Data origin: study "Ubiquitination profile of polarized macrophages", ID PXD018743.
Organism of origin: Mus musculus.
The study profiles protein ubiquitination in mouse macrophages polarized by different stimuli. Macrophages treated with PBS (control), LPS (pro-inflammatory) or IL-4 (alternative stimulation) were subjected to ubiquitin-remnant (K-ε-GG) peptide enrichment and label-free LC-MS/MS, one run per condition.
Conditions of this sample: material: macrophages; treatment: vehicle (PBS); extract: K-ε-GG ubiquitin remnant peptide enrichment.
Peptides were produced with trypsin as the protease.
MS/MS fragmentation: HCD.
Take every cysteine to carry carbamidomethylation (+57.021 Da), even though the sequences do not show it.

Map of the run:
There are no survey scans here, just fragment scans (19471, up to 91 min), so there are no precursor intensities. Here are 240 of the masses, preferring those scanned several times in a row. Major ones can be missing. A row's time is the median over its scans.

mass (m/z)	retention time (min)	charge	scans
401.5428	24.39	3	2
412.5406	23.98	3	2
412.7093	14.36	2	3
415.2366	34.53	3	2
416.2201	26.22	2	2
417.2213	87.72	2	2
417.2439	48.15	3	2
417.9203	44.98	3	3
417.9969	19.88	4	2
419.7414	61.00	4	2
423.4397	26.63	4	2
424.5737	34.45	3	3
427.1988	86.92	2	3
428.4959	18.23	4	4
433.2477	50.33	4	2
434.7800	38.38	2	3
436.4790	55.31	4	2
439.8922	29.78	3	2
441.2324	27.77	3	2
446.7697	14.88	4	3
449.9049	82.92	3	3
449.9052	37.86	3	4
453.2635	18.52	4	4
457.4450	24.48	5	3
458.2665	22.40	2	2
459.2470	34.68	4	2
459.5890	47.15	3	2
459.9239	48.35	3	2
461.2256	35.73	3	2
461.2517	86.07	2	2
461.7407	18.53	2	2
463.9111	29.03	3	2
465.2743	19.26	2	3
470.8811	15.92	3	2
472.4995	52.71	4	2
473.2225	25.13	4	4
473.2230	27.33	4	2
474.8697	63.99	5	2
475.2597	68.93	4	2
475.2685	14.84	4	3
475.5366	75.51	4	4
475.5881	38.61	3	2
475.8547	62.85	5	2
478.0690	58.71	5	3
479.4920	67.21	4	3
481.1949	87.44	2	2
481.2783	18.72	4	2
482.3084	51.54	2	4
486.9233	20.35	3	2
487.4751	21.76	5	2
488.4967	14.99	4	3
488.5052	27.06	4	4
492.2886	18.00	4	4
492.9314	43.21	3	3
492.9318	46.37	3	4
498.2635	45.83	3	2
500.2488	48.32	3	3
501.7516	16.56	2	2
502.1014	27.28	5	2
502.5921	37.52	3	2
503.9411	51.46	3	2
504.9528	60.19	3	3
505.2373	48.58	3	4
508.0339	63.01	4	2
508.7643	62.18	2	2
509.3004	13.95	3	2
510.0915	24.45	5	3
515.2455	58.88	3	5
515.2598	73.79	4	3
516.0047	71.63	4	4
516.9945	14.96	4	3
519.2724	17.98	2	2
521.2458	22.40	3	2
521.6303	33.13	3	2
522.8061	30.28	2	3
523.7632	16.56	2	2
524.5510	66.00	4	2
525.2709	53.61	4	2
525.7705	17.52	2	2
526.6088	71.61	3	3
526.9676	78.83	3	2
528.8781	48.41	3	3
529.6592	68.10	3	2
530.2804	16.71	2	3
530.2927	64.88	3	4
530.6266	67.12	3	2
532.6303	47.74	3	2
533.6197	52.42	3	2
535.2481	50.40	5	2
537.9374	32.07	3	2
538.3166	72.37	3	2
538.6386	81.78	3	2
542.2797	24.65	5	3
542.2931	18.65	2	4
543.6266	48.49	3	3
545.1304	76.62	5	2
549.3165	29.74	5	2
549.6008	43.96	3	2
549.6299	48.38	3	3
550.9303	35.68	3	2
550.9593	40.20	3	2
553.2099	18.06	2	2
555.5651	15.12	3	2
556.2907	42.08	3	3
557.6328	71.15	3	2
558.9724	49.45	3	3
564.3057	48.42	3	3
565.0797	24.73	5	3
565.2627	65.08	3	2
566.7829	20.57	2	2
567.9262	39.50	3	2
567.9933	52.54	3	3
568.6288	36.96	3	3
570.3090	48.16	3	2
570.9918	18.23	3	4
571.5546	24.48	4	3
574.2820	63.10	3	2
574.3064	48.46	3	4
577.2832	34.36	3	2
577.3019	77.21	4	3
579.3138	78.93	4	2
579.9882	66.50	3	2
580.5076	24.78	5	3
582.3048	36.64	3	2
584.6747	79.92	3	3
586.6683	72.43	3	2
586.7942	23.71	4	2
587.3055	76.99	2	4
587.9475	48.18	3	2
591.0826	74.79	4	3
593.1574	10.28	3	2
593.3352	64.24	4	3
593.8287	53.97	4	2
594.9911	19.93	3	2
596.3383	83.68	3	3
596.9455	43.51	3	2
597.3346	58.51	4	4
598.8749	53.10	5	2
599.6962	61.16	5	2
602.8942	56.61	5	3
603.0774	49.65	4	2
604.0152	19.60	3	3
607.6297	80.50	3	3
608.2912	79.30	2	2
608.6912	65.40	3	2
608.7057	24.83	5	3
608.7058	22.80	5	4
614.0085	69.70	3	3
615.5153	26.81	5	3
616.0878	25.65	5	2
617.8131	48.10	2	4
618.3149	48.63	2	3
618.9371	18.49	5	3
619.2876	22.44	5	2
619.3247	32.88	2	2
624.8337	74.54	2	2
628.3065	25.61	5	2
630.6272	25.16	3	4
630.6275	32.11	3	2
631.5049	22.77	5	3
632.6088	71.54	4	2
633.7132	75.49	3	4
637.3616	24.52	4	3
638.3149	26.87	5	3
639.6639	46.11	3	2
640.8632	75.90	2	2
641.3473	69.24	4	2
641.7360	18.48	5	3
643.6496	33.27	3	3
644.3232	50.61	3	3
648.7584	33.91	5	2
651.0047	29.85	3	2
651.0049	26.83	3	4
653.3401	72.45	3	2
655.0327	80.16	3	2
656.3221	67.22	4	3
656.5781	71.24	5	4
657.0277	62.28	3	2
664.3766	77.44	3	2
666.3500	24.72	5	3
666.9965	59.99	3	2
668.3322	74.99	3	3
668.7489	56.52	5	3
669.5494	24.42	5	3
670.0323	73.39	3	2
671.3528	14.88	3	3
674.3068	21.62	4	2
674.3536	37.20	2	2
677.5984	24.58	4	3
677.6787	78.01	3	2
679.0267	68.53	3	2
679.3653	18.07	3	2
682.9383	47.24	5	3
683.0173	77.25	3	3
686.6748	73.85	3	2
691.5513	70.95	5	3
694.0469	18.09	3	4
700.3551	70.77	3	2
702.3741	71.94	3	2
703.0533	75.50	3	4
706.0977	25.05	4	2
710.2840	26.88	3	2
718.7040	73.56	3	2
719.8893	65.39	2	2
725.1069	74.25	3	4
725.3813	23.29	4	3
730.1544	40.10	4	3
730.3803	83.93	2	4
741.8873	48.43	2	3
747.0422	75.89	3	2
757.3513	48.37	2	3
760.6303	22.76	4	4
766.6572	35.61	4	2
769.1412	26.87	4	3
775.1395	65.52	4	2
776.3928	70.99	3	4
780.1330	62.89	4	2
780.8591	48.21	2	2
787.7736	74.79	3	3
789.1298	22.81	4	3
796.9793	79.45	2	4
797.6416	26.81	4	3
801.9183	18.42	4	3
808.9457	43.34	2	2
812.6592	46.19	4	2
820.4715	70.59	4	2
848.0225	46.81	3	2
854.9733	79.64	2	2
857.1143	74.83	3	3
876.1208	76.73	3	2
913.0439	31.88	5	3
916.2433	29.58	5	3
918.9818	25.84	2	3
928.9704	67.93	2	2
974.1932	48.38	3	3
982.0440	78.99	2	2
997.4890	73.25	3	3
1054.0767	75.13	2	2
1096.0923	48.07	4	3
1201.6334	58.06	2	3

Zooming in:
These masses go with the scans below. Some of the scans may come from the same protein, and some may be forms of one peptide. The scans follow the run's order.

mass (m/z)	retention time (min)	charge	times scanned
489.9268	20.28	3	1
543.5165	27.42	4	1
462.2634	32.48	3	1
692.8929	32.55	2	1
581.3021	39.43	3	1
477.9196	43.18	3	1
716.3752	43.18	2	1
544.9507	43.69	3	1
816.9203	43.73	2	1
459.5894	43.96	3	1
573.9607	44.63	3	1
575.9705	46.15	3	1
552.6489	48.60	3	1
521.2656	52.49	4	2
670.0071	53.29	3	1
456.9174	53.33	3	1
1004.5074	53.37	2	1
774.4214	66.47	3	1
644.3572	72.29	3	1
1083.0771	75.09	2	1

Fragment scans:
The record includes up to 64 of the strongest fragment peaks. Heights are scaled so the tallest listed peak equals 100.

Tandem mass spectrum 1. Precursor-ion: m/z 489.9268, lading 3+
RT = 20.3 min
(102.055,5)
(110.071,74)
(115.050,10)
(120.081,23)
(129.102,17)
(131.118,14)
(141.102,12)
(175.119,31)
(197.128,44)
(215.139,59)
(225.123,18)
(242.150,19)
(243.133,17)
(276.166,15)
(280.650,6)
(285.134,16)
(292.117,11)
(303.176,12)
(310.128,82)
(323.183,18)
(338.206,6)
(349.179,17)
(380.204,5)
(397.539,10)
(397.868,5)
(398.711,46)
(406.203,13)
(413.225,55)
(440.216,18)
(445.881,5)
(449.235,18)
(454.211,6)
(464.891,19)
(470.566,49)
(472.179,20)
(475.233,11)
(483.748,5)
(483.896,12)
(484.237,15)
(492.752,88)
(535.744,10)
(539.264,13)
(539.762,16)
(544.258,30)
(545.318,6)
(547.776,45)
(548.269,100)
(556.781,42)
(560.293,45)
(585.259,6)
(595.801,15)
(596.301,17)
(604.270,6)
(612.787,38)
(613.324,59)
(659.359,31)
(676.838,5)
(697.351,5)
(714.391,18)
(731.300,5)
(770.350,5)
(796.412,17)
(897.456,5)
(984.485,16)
Fragment annotation: [(175.12, "y1"), (303.18, "y2"), (545.32, "y3"), (659.36, "y4"), (796.41, "y5"), (398.71, "y5++"), (897.46, "y6"), (449.24, "y6++"), (984.49, "y7"), (492.75, "y7++"), (556.78, "y8++"), (613.32, "y9++"), (243.13, "b2"), (483.75, "y7-H2O++"), (484.24, "y7-NH3++"), (547.78, "y8-H2O++"), (548.27, "y8-NH3++"), (225.12, "b2-H2O"), (338.21, "b3-H2O"), (102.06, "a1"), (215.14, "a2"), (242.15, "int. LQ"), (110.07, "imm H")]
Proposed peptide: ELLQSTHNK(gg)QR
Estimated confidence: near certain

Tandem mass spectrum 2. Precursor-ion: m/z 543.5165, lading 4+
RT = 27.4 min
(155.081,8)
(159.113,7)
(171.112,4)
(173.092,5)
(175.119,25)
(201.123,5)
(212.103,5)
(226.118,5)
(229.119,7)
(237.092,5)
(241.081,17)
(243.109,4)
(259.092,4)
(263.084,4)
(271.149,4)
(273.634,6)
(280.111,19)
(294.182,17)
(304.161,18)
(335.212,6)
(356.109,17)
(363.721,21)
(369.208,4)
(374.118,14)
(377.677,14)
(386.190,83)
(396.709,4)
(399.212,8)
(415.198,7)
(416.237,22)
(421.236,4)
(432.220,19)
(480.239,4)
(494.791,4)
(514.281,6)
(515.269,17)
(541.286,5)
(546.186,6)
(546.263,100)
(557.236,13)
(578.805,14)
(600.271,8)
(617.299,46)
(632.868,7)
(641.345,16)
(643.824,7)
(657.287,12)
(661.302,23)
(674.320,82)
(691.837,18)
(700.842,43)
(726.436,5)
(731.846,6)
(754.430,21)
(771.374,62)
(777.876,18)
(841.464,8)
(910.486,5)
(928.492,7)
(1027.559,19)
Fragment annotation: [(175.12, "y1"), (304.16, "y2"), (432.22, "y3"), (546.26, "y4"), (273.63, "y4++"), (617.30, "y5"), (674.32, "y6"), (771.37, "y7"), (386.19, "y7++"), (271.15, "b2"), (399.21, "b3"), (641.35, "b4"), (754.43, "b5"), (841.46, "b6"), (421.24, "b6++"), (928.49, "b7"), (1027.56, "b8"), (514.28, "b8++"), (578.81, "b9++"), (700.84, "b11++"), (777.88, "b13++"), (415.20, "y3-NH3"), (600.27, "y5-NH3"), (657.29, "y6-NH3"), (377.68, "y7-NH3++"), (369.21, "b5-NH3++"), (910.49, "b7-H2O"), (691.84, "b11-H2O++"), (726.44, "a5"), (155.08, "int. PG"), (201.12, "int. LS"), (226.12, "int. PGA"), (229.12, "int. VE"), (241.08, "int. EE-H2O"), (243.11, "int. NQ"), (259.09, "int. EE"), (356.11, "int. EED-H2O"), (374.12, "int. EED")]
Proposed peptide: RNQK(gg)LSSVEEDPGANQER
Estimated confidence: near certain

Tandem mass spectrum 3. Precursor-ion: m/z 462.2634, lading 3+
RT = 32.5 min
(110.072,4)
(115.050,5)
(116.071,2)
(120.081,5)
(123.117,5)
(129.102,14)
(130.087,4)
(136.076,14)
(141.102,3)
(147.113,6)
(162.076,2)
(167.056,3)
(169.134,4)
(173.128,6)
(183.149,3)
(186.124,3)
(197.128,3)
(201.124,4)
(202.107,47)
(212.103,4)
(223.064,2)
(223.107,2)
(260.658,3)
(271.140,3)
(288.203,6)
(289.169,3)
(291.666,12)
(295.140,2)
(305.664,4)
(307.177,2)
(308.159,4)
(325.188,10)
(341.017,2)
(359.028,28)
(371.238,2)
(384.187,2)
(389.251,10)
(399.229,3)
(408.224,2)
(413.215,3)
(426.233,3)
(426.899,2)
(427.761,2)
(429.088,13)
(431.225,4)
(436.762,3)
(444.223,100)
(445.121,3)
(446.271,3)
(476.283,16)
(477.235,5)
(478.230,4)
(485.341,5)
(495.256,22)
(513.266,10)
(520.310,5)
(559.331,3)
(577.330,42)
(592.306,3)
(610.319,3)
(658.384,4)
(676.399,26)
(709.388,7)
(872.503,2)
Fragment annotation: [(147.11, "y1"), (389.25, "y2"), (476.28, "y3"), (577.33, "y4"), (289.17, "y4++"), (676.40, "y5"), (436.76, "y7++"), (212.10, "b2"), (325.19, "b3"), (426.23, "b4"), (513.27, "b5"), (610.32, "b6"), (709.39, "b7"), (129.10, "y1-H2O"), (130.09, "y1-NH3"), (371.24, "y2-H2O"), (658.38, "y5-H2O"), (427.76, "y7-H2O++"), (307.18, "b3-H2O"), (308.16, "b3-NH3"), (408.22, "b4-H2O"), (495.26, "b5-H2O"), (592.31, "b6-H2O"), (413.22, "int. TSK(gg)-H2O"), (431.23, "int. TSK(gg)")]
Proposed peptide: NPITSPVVTSK(gg)K
Estimated confidence: near certain

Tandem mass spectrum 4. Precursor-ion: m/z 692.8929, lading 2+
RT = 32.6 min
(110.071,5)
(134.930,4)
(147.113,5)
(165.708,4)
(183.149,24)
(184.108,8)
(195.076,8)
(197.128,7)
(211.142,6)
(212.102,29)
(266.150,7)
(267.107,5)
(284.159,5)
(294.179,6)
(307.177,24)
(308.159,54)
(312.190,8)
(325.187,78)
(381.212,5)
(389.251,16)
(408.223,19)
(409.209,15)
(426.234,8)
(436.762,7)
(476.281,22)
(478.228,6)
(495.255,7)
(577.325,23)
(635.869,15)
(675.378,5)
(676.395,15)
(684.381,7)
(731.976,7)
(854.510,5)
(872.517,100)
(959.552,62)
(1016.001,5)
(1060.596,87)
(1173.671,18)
The same neutral mass as scan 3, in a different charge state and at about the same time. The peaks in common include that scan's b3, b4, y1, y2, y3, y4, y5 and y7++.
Fragment annotation: [(147.11, "y1"), (389.25, "y2"), (476.28, "y3"), (577.33, "y4"), (676.40, "y5"), (872.52, "y7"), (436.76, "y7++"), (959.55, "y8"), (1060.60, "y9"), (1173.67, "y10"), (635.87, "y11++"), (212.10, "b2"), (325.19, "b3"), (426.23, "b4"), (854.51, "y7-H2O"), (195.08, "b2-NH3"), (307.18, "b3-H2O"), (308.16, "b3-NH3"), (408.22, "b4-H2O"), (409.21, "b4-NH3"), (495.26, "b5-H2O"), (184.11, "a2"), (684.38, "precursor-NH3++"), (183.15, "int. PI-CO"), (197.13, "int. PV"), (211.14, "int. PI"), (266.15, "int. SPV-H2O"), (284.16, "int. SPV"), (294.18, "int. PIT-H2O"), (312.19, "int. PIT")]
Proposed peptide: NPITSPVVTSK(gg)K
Estimated confidence: near certain

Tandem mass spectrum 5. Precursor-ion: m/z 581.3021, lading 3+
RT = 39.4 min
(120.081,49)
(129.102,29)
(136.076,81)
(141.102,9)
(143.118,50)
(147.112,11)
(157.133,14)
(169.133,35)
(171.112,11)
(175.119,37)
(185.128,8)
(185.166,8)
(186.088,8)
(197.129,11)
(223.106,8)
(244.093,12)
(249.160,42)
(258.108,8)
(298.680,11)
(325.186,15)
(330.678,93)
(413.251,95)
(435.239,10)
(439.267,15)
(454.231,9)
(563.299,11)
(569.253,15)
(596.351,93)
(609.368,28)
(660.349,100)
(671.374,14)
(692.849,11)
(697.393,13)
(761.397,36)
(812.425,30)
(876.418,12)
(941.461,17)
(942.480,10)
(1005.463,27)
Fragment annotation: [(175.12, "y1"), (435.24, "y3"), (563.30, "y4"), (660.35, "y5"), (330.68, "y5++"), (761.40, "y6"), (876.42, "y7"), (1005.46, "y8"), (171.11, "b2"), (413.25, "b3"), (609.37, "b5"), (596.35, "y5-CH4SO"), (298.68, "y5-CH4SO++"), (697.39, "y6-CH4SO"), (812.43, "y7-CH4SO"), (941.46, "y8-CH4SO"), (143.12, "a2"), (169.13, "int. PV-CO"), (197.13, "int. PV"), (258.11, "int. QE"), (325.19, "int. PVQ"), (439.27, "int. K(gg)PV"), (454.23, "int. PVQE"), (569.25, "int. PVQED")]
Proposed peptide: GLK(gg)PVQEDTPQLM(ox)R
Estimated confidence: near certain

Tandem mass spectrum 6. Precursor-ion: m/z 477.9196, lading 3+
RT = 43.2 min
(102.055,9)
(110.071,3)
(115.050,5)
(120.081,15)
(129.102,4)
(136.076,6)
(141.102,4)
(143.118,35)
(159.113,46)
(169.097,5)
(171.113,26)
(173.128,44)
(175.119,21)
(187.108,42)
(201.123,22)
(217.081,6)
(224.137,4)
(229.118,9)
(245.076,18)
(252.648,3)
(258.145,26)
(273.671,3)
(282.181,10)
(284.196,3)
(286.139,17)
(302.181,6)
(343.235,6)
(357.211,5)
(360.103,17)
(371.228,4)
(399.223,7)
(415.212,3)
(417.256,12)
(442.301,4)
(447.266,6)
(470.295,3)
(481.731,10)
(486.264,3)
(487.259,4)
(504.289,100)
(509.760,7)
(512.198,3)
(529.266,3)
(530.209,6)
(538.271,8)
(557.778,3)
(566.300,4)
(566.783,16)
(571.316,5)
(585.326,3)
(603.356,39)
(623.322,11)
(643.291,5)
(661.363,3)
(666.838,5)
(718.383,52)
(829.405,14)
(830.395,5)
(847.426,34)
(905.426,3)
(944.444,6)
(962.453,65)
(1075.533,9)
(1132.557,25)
Fragment annotation: [(175.12, "y1"), (417.26, "y2"), (504.29, "y3"), (252.65, "y3++"), (603.36, "y4"), (302.18, "y4++"), (718.38, "y5"), (847.43, "y6"), (962.45, "y7"), (481.73, "y7++"), (1075.53, "y8"), (538.27, "y8++"), (1132.56, "y9"), (566.78, "y9++"), (623.32, "y10++"), (666.84, "y11++"), (187.11, "b2"), (357.21, "b4"), (470.30, "b5"), (585.33, "b6"), (487.26, "y3-NH3"), (830.40, "y6-NH3"), (415.21, "y6-H2O++"), (944.44, "y7-H2O"), (529.27, "y8-H2O++"), (557.78, "y9-H2O++"), (169.10, "b2-H2O"), (282.18, "b3-H2O"), (159.11, "a2"), (442.30, "a5"), (143.12, "int. LG-CO"), (171.11, "int. LG"), (173.13, "int. SL-CO"), (201.12, "int. SL"), (217.08, "int. DE-CO"), (229.12, "int. LD"), (245.08, "int. DE"), (258.15, "int. SLG"), (284.20, "int. LGL"), (286.14, "int. GLD"), (360.10, "int. DED"), (371.23, "int. SLGL"), (399.22, "int. LGLD"), (102.06, "imm E")]
Proposed peptide: VSLGLDEDVSK(gg)R
Estimated confidence: near certain

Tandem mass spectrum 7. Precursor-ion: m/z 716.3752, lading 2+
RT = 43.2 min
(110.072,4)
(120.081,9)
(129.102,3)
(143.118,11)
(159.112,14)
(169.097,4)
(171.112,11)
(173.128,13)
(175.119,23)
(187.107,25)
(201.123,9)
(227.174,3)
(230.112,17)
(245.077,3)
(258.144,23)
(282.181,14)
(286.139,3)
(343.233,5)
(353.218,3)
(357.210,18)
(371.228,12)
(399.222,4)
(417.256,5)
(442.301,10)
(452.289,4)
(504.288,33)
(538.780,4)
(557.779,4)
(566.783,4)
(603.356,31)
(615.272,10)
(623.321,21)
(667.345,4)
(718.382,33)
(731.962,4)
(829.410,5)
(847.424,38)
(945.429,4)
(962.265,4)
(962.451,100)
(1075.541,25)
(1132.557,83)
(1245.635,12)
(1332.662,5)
The same neutral mass as scan 6, in a different charge state and at about the same time. Recurring here: scan 6's y4, y5, y6, y7, y8, y9, y9++ and y10++.
Fragment annotation: [(175.12, "y1"), (417.26, "y2"), (504.29, "y3"), (603.36, "y4"), (718.38, "y5"), (847.42, "y6"), (962.45, "y7"), (1075.54, "y8"), (1132.56, "y9"), (566.78, "y9++"), (1245.64, "y10"), (623.32, "y10++"), (1332.66, "y11"), (187.11, "b2"), (357.21, "b4"), (945.43, "y7-NH3"), (557.78, "y9-H2O++"), (169.10, "b2-H2O"), (282.18, "b3-H2O"), (452.29, "b5-H2O"), (159.11, "a2"), (143.12, "int. LG-CO"), (171.11, "int. LG"), (173.13, "int. SL-CO"), (201.12, "int. SL"), (245.08, "int. DE"), (258.14, "int. SLG"), (286.14, "int. GLD"), (371.23, "int. SLGL"), (399.22, "int. LGLD")]
Proposed peptide: VSLGLDEDVSK(gg)R
Estimated confidence: near certain

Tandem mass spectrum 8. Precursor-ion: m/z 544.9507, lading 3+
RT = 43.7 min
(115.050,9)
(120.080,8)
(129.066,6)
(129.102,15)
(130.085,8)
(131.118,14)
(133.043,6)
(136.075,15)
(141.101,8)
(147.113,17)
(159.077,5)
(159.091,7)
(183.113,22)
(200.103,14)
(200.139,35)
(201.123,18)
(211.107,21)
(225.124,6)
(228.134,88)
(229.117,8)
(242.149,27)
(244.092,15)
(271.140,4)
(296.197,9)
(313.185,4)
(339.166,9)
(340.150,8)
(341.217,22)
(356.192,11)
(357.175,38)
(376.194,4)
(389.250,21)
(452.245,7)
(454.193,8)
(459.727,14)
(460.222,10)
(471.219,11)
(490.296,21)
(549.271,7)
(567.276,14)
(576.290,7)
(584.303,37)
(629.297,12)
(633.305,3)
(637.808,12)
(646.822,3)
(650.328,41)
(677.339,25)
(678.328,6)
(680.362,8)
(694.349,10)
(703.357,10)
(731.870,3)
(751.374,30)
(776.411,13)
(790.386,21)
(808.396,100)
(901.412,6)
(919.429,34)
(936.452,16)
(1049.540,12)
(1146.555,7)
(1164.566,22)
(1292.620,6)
Fragment annotation: [(147.11, "y1"), (389.25, "y2"), (490.30, "y3"), (650.33, "y4"), (751.37, "y5"), (376.19, "y5++"), (808.40, "y6"), (936.45, "y7"), (1049.54, "y8"), (1164.57, "y9"), (1292.62, "y10"), (646.82, "y10++"), (703.36, "y11++"), (228.13, "b2"), (341.22, "b3"), (584.30, "b5"), (129.10, "y1-H2O"), (130.09, "y1-NH3"), (633.31, "y4-NH3"), (790.39, "y6-H2O"), (919.43, "y7-NH3"), (459.73, "y7-H2O++"), (460.22, "y7-NH3++"), (1146.56, "y9-H2O"), (637.81, "y10-H2O++"), (694.35, "y11-H2O++"), (211.11, "b2-NH3"), (452.25, "b4-NH3"), (567.28, "b5-NH3"), (680.36, "b6-NH3"), (200.14, "a2"), (159.08, "int. GT"), (201.12, "int. DL-CO"), (229.12, "int. DL"), (242.15, "int. LQ"), (244.09, "int. QD"), (356.19, "int. NLQ"), (357.18, "int. LQD"), (471.22, "int. NLQD"), (133.04, "imm C(cam)")]
Proposed peptide: INLQDLQGTCTK(gg)K
Estimated confidence: near certain

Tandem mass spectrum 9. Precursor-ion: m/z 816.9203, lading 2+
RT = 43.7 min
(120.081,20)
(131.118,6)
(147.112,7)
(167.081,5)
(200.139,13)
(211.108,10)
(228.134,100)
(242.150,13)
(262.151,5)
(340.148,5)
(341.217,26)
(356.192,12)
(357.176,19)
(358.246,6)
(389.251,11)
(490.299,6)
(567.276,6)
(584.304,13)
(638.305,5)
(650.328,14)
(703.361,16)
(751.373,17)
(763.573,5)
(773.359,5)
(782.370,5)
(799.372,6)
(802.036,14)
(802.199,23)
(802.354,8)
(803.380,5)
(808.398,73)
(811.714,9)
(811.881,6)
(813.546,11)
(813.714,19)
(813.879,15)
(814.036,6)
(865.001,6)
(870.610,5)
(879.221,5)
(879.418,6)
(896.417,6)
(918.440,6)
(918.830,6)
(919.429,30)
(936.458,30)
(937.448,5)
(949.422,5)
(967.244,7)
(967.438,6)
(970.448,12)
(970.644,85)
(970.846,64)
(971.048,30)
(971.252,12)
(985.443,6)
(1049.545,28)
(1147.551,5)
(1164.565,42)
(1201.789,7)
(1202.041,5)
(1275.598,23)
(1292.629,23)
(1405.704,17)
The same neutral mass as scan 8, in a different charge state and at about the same time. Recurring here: scan 8's y4, y5, y6, y7, y8, y9, y10 and y11++.
Fragment annotation: [(147.11, "y1"), (389.25, "y2"), (490.30, "y3"), (650.33, "y4"), (751.37, "y5"), (808.40, "y6"), (936.46, "y7"), (1049.55, "y8"), (1164.57, "y9"), (1292.63, "y10"), (1405.70, "y11"), (703.36, "y11++"), (228.13, "b2"), (341.22, "b3"), (584.30, "b5"), (918.44, "y7-H2O"), (919.43, "y7-NH3"), (1147.55, "y9-NH3"), (1275.60, "y10-NH3"), (638.31, "y10-NH3++"), (211.11, "b2-NH3"), (567.28, "b5-NH3"), (200.14, "a2"), (242.15, "int. LQ"), (356.19, "int. NLQ"), (357.18, "int. LQD")]
Proposed peptide: INLQDLQGTCTK(gg)K
Estimated confidence: very likely

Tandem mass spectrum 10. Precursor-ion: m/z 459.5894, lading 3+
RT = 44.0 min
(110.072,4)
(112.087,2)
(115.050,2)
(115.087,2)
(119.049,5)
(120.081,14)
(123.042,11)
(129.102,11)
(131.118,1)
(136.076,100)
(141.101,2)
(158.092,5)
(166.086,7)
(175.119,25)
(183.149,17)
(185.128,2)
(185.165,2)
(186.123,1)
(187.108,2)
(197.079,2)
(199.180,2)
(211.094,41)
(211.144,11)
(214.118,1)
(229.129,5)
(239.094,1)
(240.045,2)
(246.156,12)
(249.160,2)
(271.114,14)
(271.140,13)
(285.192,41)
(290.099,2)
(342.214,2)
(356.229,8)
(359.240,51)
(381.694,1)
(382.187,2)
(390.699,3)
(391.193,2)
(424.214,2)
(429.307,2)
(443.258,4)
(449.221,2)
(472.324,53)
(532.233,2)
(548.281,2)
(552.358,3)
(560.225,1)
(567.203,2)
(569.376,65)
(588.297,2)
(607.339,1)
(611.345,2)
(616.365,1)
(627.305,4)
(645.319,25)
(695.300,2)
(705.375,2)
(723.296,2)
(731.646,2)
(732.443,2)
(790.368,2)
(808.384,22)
Fragment annotation: [(175.12, "y1"), (246.16, "y2"), (359.24, "y3"), (472.32, "y4"), (569.38, "y5"), (285.19, "y5++"), (732.44, "y6"), (356.23, "b2"), (443.26, "b3"), (645.32, "b5"), (808.38, "b6"), (158.09, "y1-NH3"), (229.13, "y2-NH3"), (342.21, "y3-NH3"), (627.31, "b5-H2O"), (790.37, "b6-H2O"), (183.15, "int. PL-CO"), (185.13, "int. IA"), (211.14, "int. PL"), (290.10, "int. SSD"), (532.23, "int. K(gg)SSD"), (112.09, "imm R-NH3"), (136.08, "imm Y")]
Proposed peptide: LK(gg)SSDYPLIAR
Estimated confidence: near certain

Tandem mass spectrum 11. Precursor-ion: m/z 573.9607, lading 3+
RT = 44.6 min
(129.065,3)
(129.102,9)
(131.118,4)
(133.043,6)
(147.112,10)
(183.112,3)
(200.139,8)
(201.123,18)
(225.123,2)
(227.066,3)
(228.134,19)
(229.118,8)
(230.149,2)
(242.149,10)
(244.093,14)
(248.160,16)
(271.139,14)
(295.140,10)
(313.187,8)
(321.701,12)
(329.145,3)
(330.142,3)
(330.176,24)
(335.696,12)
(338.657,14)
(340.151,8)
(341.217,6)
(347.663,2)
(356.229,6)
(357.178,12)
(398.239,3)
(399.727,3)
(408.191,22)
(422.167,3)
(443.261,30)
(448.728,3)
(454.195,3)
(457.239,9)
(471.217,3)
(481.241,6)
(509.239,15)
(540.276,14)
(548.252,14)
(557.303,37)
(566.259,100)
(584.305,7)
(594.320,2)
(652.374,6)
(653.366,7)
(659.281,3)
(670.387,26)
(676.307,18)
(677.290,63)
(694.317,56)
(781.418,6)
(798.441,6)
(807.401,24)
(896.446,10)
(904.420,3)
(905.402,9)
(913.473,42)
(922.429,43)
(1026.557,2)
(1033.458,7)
Fragment annotation: [(147.11, "y1"), (248.16, "y2"), (408.19, "y3"), (509.24, "y4"), (566.26, "y5"), (694.32, "y6"), (347.66, "y6++"), (807.40, "y7"), (922.43, "y8"), (330.18, "b2"), (443.26, "b3"), (557.30, "b4"), (670.39, "b5"), (335.70, "b5++"), (798.44, "b6"), (399.73, "b6++"), (913.47, "b7"), (457.24, "b7++"), (1026.56, "b8"), (129.10, "y1-H2O"), (230.15, "y2-H2O"), (548.25, "y5-H2O"), (676.31, "y6-H2O"), (677.29, "y6-NH3"), (338.66, "y6-H2O++"), (904.42, "y8-H2O"), (905.40, "y8-NH3"), (1033.46, "y9-NH3"), (540.28, "b4-NH3"), (652.37, "b5-H2O"), (653.37, "b5-NH3"), (781.42, "b6-NH3"), (896.45, "b7-NH3"), (448.73, "b7-NH3++"), (200.14, "int. IN-CO"), (201.12, "int. DL-CO"), (228.13, "int. IN"), (229.12, "int. DL"), (242.15, "int. LQ"), (244.09, "int. QD"), (341.22, "int. INL"), (356.23, "int. K(gg)I"), (357.18, "int. LQD"), (471.22, "int. NLQD"), (133.04, "imm C(cam)")]
Proposed peptide: SK(gg)INLQDLQGTCTK
Estimated confidence: near certain

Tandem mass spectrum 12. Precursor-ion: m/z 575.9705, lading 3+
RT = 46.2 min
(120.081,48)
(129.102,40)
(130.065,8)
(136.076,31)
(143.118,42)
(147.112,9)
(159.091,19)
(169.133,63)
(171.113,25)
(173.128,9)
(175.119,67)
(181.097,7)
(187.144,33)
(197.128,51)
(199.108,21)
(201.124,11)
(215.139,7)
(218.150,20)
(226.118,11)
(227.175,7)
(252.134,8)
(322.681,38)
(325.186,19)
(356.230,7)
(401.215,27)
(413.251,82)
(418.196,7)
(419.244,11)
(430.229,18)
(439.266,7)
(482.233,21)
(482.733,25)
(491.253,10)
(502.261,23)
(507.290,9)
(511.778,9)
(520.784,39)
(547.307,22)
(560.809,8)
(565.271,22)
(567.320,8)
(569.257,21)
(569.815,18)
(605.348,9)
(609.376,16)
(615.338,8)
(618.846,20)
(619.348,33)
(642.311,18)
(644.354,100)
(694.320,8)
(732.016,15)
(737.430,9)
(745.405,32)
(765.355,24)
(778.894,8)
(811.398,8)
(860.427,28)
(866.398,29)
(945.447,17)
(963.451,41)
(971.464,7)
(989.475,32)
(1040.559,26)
Relative to scan 5, the neutral mass is about 15.99 Da lighter. The peaks in common include that scan's b2, b3, b5 and y1. Moved by the same mass, divided by the ion's charge: that scan's y3 to 419.24, y4 to 547.31, y5 to 644.35, y5++ to 322.68, y6 to 745.41.
Fragment annotation: [(175.12, "y1"), (419.24, "y3"), (547.31, "y4"), (644.35, "y5"), (322.68, "y5++"), (745.41, "y6"), (860.43, "y7"), (989.48, "y8"), (171.11, "b2"), (413.25, "b3"), (609.38, "b5"), (737.43, "b6"), (491.25, "b8++"), (971.46, "y8-H2O"), (143.12, "a2"), (325.19, "int. PVQ"), (439.27, "int. K(gg)PV"), (569.26, "int. PVQED")]
Proposed peptide: GLK(gg)PVQEDTPQLMR
Estimated confidence: near certain

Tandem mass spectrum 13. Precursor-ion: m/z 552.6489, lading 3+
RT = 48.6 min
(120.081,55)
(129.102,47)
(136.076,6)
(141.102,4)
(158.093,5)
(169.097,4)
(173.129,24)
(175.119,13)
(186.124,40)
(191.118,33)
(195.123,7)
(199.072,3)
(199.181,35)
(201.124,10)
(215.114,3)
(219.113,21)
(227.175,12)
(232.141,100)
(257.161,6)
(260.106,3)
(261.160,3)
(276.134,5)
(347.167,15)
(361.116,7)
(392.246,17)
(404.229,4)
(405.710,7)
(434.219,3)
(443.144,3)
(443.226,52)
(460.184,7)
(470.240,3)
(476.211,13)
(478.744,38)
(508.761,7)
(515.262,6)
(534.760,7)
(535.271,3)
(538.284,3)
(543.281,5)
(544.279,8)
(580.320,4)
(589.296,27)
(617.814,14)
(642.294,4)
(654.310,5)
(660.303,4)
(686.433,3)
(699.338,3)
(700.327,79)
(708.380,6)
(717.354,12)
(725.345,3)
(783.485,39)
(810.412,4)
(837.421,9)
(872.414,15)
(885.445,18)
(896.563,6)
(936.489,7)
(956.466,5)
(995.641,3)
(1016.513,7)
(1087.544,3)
Fragment annotation: [(175.12, "y1"), (686.43, "y5"), (783.49, "y6"), (392.25, "y6++"), (896.56, "y7"), (995.64, "y8"), (201.12, "b2"), (660.30, "b6"), (158.09, "y1-NH3"), (257.16, "y2-NH3"), (642.29, "b6-H2O"), (173.13, "a2")]
Proposed peptide: TVVCEAVIPAK(gg)VVR via the M+1 peak
Estimated confidence: very likely

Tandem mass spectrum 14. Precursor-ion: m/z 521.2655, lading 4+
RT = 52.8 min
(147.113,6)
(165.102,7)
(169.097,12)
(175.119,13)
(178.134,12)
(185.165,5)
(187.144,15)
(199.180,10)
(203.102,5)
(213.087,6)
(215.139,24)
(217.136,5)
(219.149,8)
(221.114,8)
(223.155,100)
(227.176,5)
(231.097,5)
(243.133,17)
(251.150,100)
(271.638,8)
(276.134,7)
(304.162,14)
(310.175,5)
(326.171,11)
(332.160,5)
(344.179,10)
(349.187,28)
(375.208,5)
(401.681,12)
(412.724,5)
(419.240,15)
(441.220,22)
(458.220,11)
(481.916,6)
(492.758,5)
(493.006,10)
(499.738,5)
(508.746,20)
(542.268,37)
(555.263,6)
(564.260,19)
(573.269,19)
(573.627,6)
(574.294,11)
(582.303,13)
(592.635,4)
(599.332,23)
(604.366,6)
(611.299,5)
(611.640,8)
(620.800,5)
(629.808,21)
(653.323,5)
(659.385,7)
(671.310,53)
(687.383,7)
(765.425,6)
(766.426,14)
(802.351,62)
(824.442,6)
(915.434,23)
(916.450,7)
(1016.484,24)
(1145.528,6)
Fragment annotation: [(175.12, "y1"), (304.16, "y2"), (441.22, "y3"), (221.11, "y3++"), (542.27, "y4"), (271.64, "y4++"), (671.31, "y5"), (802.35, "y6"), (401.68, "y6++"), (915.43, "y7"), (458.22, "y7++"), (1016.48, "y8"), (508.75, "y8++"), (1145.53, "y9"), (573.27, "y9++"), (629.81, "y10++"), (916.45, "y14++"), (611.30, "y14+++"), (251.15, "b2"), (419.24, "b4"), (582.30, "b5"), (824.44, "b6"), (412.72, "b6++"), (499.74, "y8-H2O++"), (564.26, "y9-H2O++"), (620.80, "y10-H2O++"), (223.16, "a2"), (169.10, "int. PA"), (187.14, "int. TL-CO"), (203.10, "int. ET-CO"), (213.09, "int. ET-H2O"), (215.14, "int. TL"), (231.10, "int. ET"), (243.13, "int. LE"), (326.17, "int. LET-H2O"), (332.16, "int. PAY"), (344.18, "int. LET"), (574.29, "int. PAYK(gg)"), (687.38, "int. PAYK(gg)L")]
Proposed peptide: HIPAYK(gg)LETLMETHER
Estimated confidence: near certain

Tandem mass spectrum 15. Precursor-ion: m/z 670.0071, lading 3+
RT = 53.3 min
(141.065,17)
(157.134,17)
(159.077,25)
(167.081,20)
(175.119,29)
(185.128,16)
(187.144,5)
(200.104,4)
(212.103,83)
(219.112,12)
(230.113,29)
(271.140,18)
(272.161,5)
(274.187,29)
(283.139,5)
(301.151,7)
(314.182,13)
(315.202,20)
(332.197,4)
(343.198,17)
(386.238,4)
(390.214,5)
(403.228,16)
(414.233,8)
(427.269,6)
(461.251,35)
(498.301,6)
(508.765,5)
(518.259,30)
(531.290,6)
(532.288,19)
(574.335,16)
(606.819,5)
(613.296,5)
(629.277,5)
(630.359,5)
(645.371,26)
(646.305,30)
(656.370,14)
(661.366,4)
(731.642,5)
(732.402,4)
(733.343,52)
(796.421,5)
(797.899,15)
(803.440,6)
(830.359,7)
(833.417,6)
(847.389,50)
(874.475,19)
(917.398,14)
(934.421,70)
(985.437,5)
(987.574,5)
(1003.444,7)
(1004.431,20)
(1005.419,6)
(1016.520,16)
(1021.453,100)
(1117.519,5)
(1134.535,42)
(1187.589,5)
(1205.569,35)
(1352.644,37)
Fragment annotation: [(175.12, "y1"), (274.19, "y2"), (403.23, "y3"), (518.26, "y4"), (733.34, "y6"), (847.39, "y7"), (934.42, "y8"), (1021.45, "y9"), (1134.54, "y10"), (1205.57, "y11"), (1352.64, "y12"), (797.90, "y13++"), (833.42, "y14++"), (159.08, "b2"), (230.11, "b3"), (343.20, "b4"), (414.23, "b5"), (656.37, "b6"), (803.44, "b7"), (874.48, "b8"), (987.57, "b9"), (830.36, "y7-NH3"), (917.40, "y8-NH3"), (1003.44, "y9-H2O"), (1004.43, "y9-NH3"), (1117.52, "y10-NH3"), (141.07, "b2-H2O"), (212.10, "b3-H2O"), (315.20, "a4"), (386.24, "a5"), (157.13, "int. AL-CO"), (185.13, "int. AL"), (219.11, "int. FA"), (272.16, "int. SAL"), (314.18, "int. AK(gg)"), (332.20, "int. FAL"), (390.21, "int. K(gg)F"), (427.27, "int. LAK(gg)"), (461.25, "int. AK(gg)F"), (498.30, "int. ALAK(gg)"), (532.29, "int. AK(gg)FA"), (574.34, "int. LAK(gg)F")]
Proposed peptide: ASALAK(gg)FALSSNSQDEVR
Estimated confidence: near certain

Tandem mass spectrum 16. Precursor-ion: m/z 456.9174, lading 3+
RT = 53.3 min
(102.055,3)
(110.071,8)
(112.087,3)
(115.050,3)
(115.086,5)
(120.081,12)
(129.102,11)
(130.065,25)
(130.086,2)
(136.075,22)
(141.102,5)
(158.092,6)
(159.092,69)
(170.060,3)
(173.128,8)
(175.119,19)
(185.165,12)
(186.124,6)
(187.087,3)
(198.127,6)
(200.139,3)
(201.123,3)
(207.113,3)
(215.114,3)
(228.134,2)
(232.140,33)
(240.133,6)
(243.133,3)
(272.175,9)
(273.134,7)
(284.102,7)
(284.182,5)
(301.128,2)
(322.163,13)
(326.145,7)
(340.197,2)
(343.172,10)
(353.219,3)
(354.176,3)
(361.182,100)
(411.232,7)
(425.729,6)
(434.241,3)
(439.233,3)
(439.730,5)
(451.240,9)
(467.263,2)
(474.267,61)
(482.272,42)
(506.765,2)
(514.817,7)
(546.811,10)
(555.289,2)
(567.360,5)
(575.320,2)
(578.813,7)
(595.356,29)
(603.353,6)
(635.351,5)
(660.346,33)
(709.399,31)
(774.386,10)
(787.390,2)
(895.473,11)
Fragment annotation: [(175.12, "y1"), (232.14, "y2"), (361.18, "y3"), (474.27, "y4"), (660.35, "y5"), (774.39, "y6"), (340.20, "b2"), (411.23, "b3"), (482.27, "b4"), (595.36, "b5"), (709.40, "b6"), (895.47, "b7"), (158.09, "y1-NH3"), (215.11, "y2-NH3"), (343.17, "y3-H2O"), (322.16, "y5-NH3++"), (506.77, "y9-NH3++"), (555.29, "y10-NH3++"), (439.23, "b7-H2O++"), (439.73, "b7-NH3++"), (567.36, "a5"), (451.24, "precursor-NH3+++"), (200.14, "int. IN-CO"), (228.13, "int. IN"), (240.13, "int. PAA"), (243.13, "int. IE"), (273.13, "int. NW-CO"), (301.13, "int. NW"), (353.22, "int. PAAI"), (467.26, "int. PAAIN"), (102.06, "imm E"), (112.09, "imm R-NH3"), (159.09, "imm W")]
Proposed peptide: K(gg)PAAINWIEGR
Estimated confidence: near certain

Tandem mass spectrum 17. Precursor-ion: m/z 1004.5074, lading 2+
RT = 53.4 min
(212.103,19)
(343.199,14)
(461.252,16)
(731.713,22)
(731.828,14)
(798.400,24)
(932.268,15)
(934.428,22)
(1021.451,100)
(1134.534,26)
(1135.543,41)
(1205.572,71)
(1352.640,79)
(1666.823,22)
Same neutral mass as scan 15, at another charge and at about the same time. Recurring here: scan 15's b4, y8, y9, y10, y11 and y12.
Fragment annotation: [(934.43, "y8"), (1021.45, "y9"), (1134.53, "y10"), (1205.57, "y11"), (1352.64, "y12"), (343.20, "b4"), (212.10, "b3-H2O"), (461.25, "int. AK(gg)F")]
Proposed peptide: ASALAK(gg)FALSSNSQDEVR
Estimated confidence: very likely

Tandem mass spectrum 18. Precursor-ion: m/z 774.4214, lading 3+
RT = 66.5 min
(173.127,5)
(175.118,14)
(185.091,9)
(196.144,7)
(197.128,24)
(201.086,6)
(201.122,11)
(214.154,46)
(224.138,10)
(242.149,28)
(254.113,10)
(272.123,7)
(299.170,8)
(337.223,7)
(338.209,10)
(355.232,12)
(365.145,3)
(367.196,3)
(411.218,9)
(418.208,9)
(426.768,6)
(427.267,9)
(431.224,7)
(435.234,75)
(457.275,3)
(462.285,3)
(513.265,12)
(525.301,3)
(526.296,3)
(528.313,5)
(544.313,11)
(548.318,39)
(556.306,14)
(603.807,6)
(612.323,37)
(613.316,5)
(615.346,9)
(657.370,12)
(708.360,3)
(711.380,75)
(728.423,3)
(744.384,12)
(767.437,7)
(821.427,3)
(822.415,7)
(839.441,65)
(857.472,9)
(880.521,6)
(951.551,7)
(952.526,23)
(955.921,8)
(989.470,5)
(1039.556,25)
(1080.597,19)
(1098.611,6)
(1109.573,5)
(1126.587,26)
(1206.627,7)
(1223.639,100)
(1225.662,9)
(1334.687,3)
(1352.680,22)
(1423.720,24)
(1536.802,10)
Fragment annotation: [(175.12, "y1"), (435.23, "y3"), (548.32, "y4"), (711.38, "y5"), (839.44, "y6"), (952.53, "y7"), (1039.56, "y8"), (1126.59, "y9"), (1223.64, "y10"), (612.32, "y10++"), (1352.68, "y11"), (1423.72, "y12"), (1536.80, "y13"), (242.15, "b2"), (355.23, "b3"), (1098.61, "b9"), (418.21, "y3-NH3"), (822.42, "y6-NH3"), (603.81, "y10-NH3++"), (224.14, "b2-H2O"), (337.22, "b3-H2O"), (338.21, "b3-NH3"), (525.30, "b5-H2O"), (767.44, "b6-H2O"), (880.52, "b7-H2O"), (951.55, "b8-H2O"), (1080.60, "b9-H2O"), (214.15, "a2"), (173.13, "int. LS-CO"), (185.09, "int. PS"), (201.09, "int. AE"), (201.12, "int. LS"), (254.11, "int. PSS-H2O"), (272.12, "int. PSS"), (427.27, "int. K(gg)LA"), (431.22, "int. STK(gg)"), (457.28, "int. TK(gg)L"), (513.27, "int. PSSLQ"), (528.31, "int. TK(gg)LA"), (556.31, "int. K(gg)LAE")]
Proposed peptide: QLLSTK(gg)LAEPSSLQYLPYR
Estimated confidence: near certain

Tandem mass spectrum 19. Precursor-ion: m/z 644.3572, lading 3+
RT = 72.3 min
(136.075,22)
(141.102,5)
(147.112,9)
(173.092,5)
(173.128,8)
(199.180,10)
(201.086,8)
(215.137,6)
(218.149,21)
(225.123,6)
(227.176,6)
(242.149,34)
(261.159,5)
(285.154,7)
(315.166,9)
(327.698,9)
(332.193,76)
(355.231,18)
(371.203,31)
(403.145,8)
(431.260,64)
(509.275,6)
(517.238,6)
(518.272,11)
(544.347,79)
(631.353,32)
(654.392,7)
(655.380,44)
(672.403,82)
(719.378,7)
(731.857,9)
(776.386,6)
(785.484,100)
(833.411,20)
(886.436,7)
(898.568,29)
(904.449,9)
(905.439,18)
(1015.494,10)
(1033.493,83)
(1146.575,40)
Fragment annotation: [(147.11, "y1"), (218.15, "y2"), (332.19, "y3"), (431.26, "y4"), (544.35, "y5"), (672.40, "y6"), (785.48, "y7"), (898.57, "y8"), (371.20, "b3"), (518.27, "b4"), (631.35, "b5"), (833.41, "b7"), (904.45, "b8"), (1033.49, "b9"), (1146.58, "b10"), (315.17, "y3-NH3"), (655.38, "y6-NH3"), (886.44, "b8-H2O"), (173.09, "int. AE-CO"), (199.18, "int. II-CO"), (201.09, "int. AE"), (227.18, "int. II"), (242.15, "int. IQ"), (261.16, "int. FL"), (285.15, "int. VNA"), (355.23, "int. IIQ"), (403.15, "int. SDAE")]
Proposed peptide: GAK(gg)FLSDAEIIQLVNAK
Estimated confidence: near certain

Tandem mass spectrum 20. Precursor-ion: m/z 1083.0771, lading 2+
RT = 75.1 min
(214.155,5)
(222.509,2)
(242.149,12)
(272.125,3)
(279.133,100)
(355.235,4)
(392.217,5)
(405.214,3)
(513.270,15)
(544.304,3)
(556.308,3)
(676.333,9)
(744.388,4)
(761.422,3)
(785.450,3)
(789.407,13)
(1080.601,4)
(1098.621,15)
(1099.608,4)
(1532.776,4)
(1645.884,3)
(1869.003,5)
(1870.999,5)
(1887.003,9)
Compared with scan 18, the neutral mass is about 156.10 Da lighter. Recurring here: scan 18's b2, b3 and b9. Moved by the same mass: that scan's y3 to 279.13 (y2 here), y4 to 392.22 (y3 here).
Fragment annotation: [(279.13, "y2"), (392.22, "y3"), (242.15, "b2"), (355.24, "b3"), (785.45, "b6"), (1098.62, "b9"), (1887.00, "b16"), (1080.60, "b9-H2O"), (1869.00, "b16-H2O"), (214.16, "a2"), (272.13, "int. PSS"), (405.21, "int. LQY"), (513.27, "int. PSSLQ"), (544.30, "int. LSTK(gg)"), (556.31, "int. K(gg)LAE"), (676.33, "int. PSSLQY")]
Proposed peptide: QLLSTK(gg)LAEPSSLQYLPY
Estimated confidence: very likely

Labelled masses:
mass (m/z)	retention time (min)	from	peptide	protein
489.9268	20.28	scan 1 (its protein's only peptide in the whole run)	ELLQSTHNK(gg)QR	Dap3 (rests on one peptide)
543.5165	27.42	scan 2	RNQK(gg)LSSVEEDPGANQER	Hmgcr
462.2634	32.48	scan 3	NPITSPVVTSK(gg)K	Hmgcr
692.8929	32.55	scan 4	NPITSPVVTSK(gg)K	Hmgcr
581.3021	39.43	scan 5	GLK(gg)PVQEDTPQLM(ox)R	Rassf2
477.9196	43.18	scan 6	VSLGLDEDVSK(gg)R	Hmgcr
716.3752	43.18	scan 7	VSLGLDEDVSK(gg)R	Hmgcr
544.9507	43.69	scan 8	INLQDLQGTCTK(gg)K	Hmgcr
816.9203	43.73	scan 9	INLQDLQGTCTK(gg)K	Hmgcr
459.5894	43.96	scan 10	LK(gg)SSDYPLIAR	Rassf2
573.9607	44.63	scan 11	SK(gg)INLQDLQGTCTK	Hmgcr
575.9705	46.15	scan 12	GLK(gg)PVQEDTPQLMR	Rassf2
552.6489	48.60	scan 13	TVVCEAVIPAK(gg)VVR via the M+1 peak	Hmgcr
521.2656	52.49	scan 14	HIPAYK(gg)LETLMETHER	Hmgcr
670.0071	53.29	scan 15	ASALAK(gg)FALSSNSQDEVR	Hmgcr
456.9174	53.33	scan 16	K(gg)PAAINWIEGR	Hmgcr
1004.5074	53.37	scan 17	ASALAK(gg)FALSSNSQDEVR	Hmgcr
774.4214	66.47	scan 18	QLLSTK(gg)LAEPSSLQYLPYR	Hmgcr
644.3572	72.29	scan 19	GAK(gg)FLSDAEIIQLVNAK	Hmgcr
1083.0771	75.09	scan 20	QLLSTK(gg)LAEPSSLQYLPY	Hmgcr

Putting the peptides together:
- Scans 2, 3, 4, 6, 7, 8, 9, 11, 13, 14, 15, 16, 17, 18, 19 and 20: 12 peptides of 3-hydroxy-3-methylglutaryl-coenzyme A reductase (Hmgcr, Q01237). These scans cover residues 137-154, 289-300, 352-363, 378-395, 457-489, 496-514, 691-701, 704-717 and 871-885 of its 887 residues.
- Scans 5, 10 and 12: 2 peptides of Ras association domain-containing protein 2 (Rassf2, Q8BMS9). These scans cover residues 129-142 and 235-245 of its 326 residues.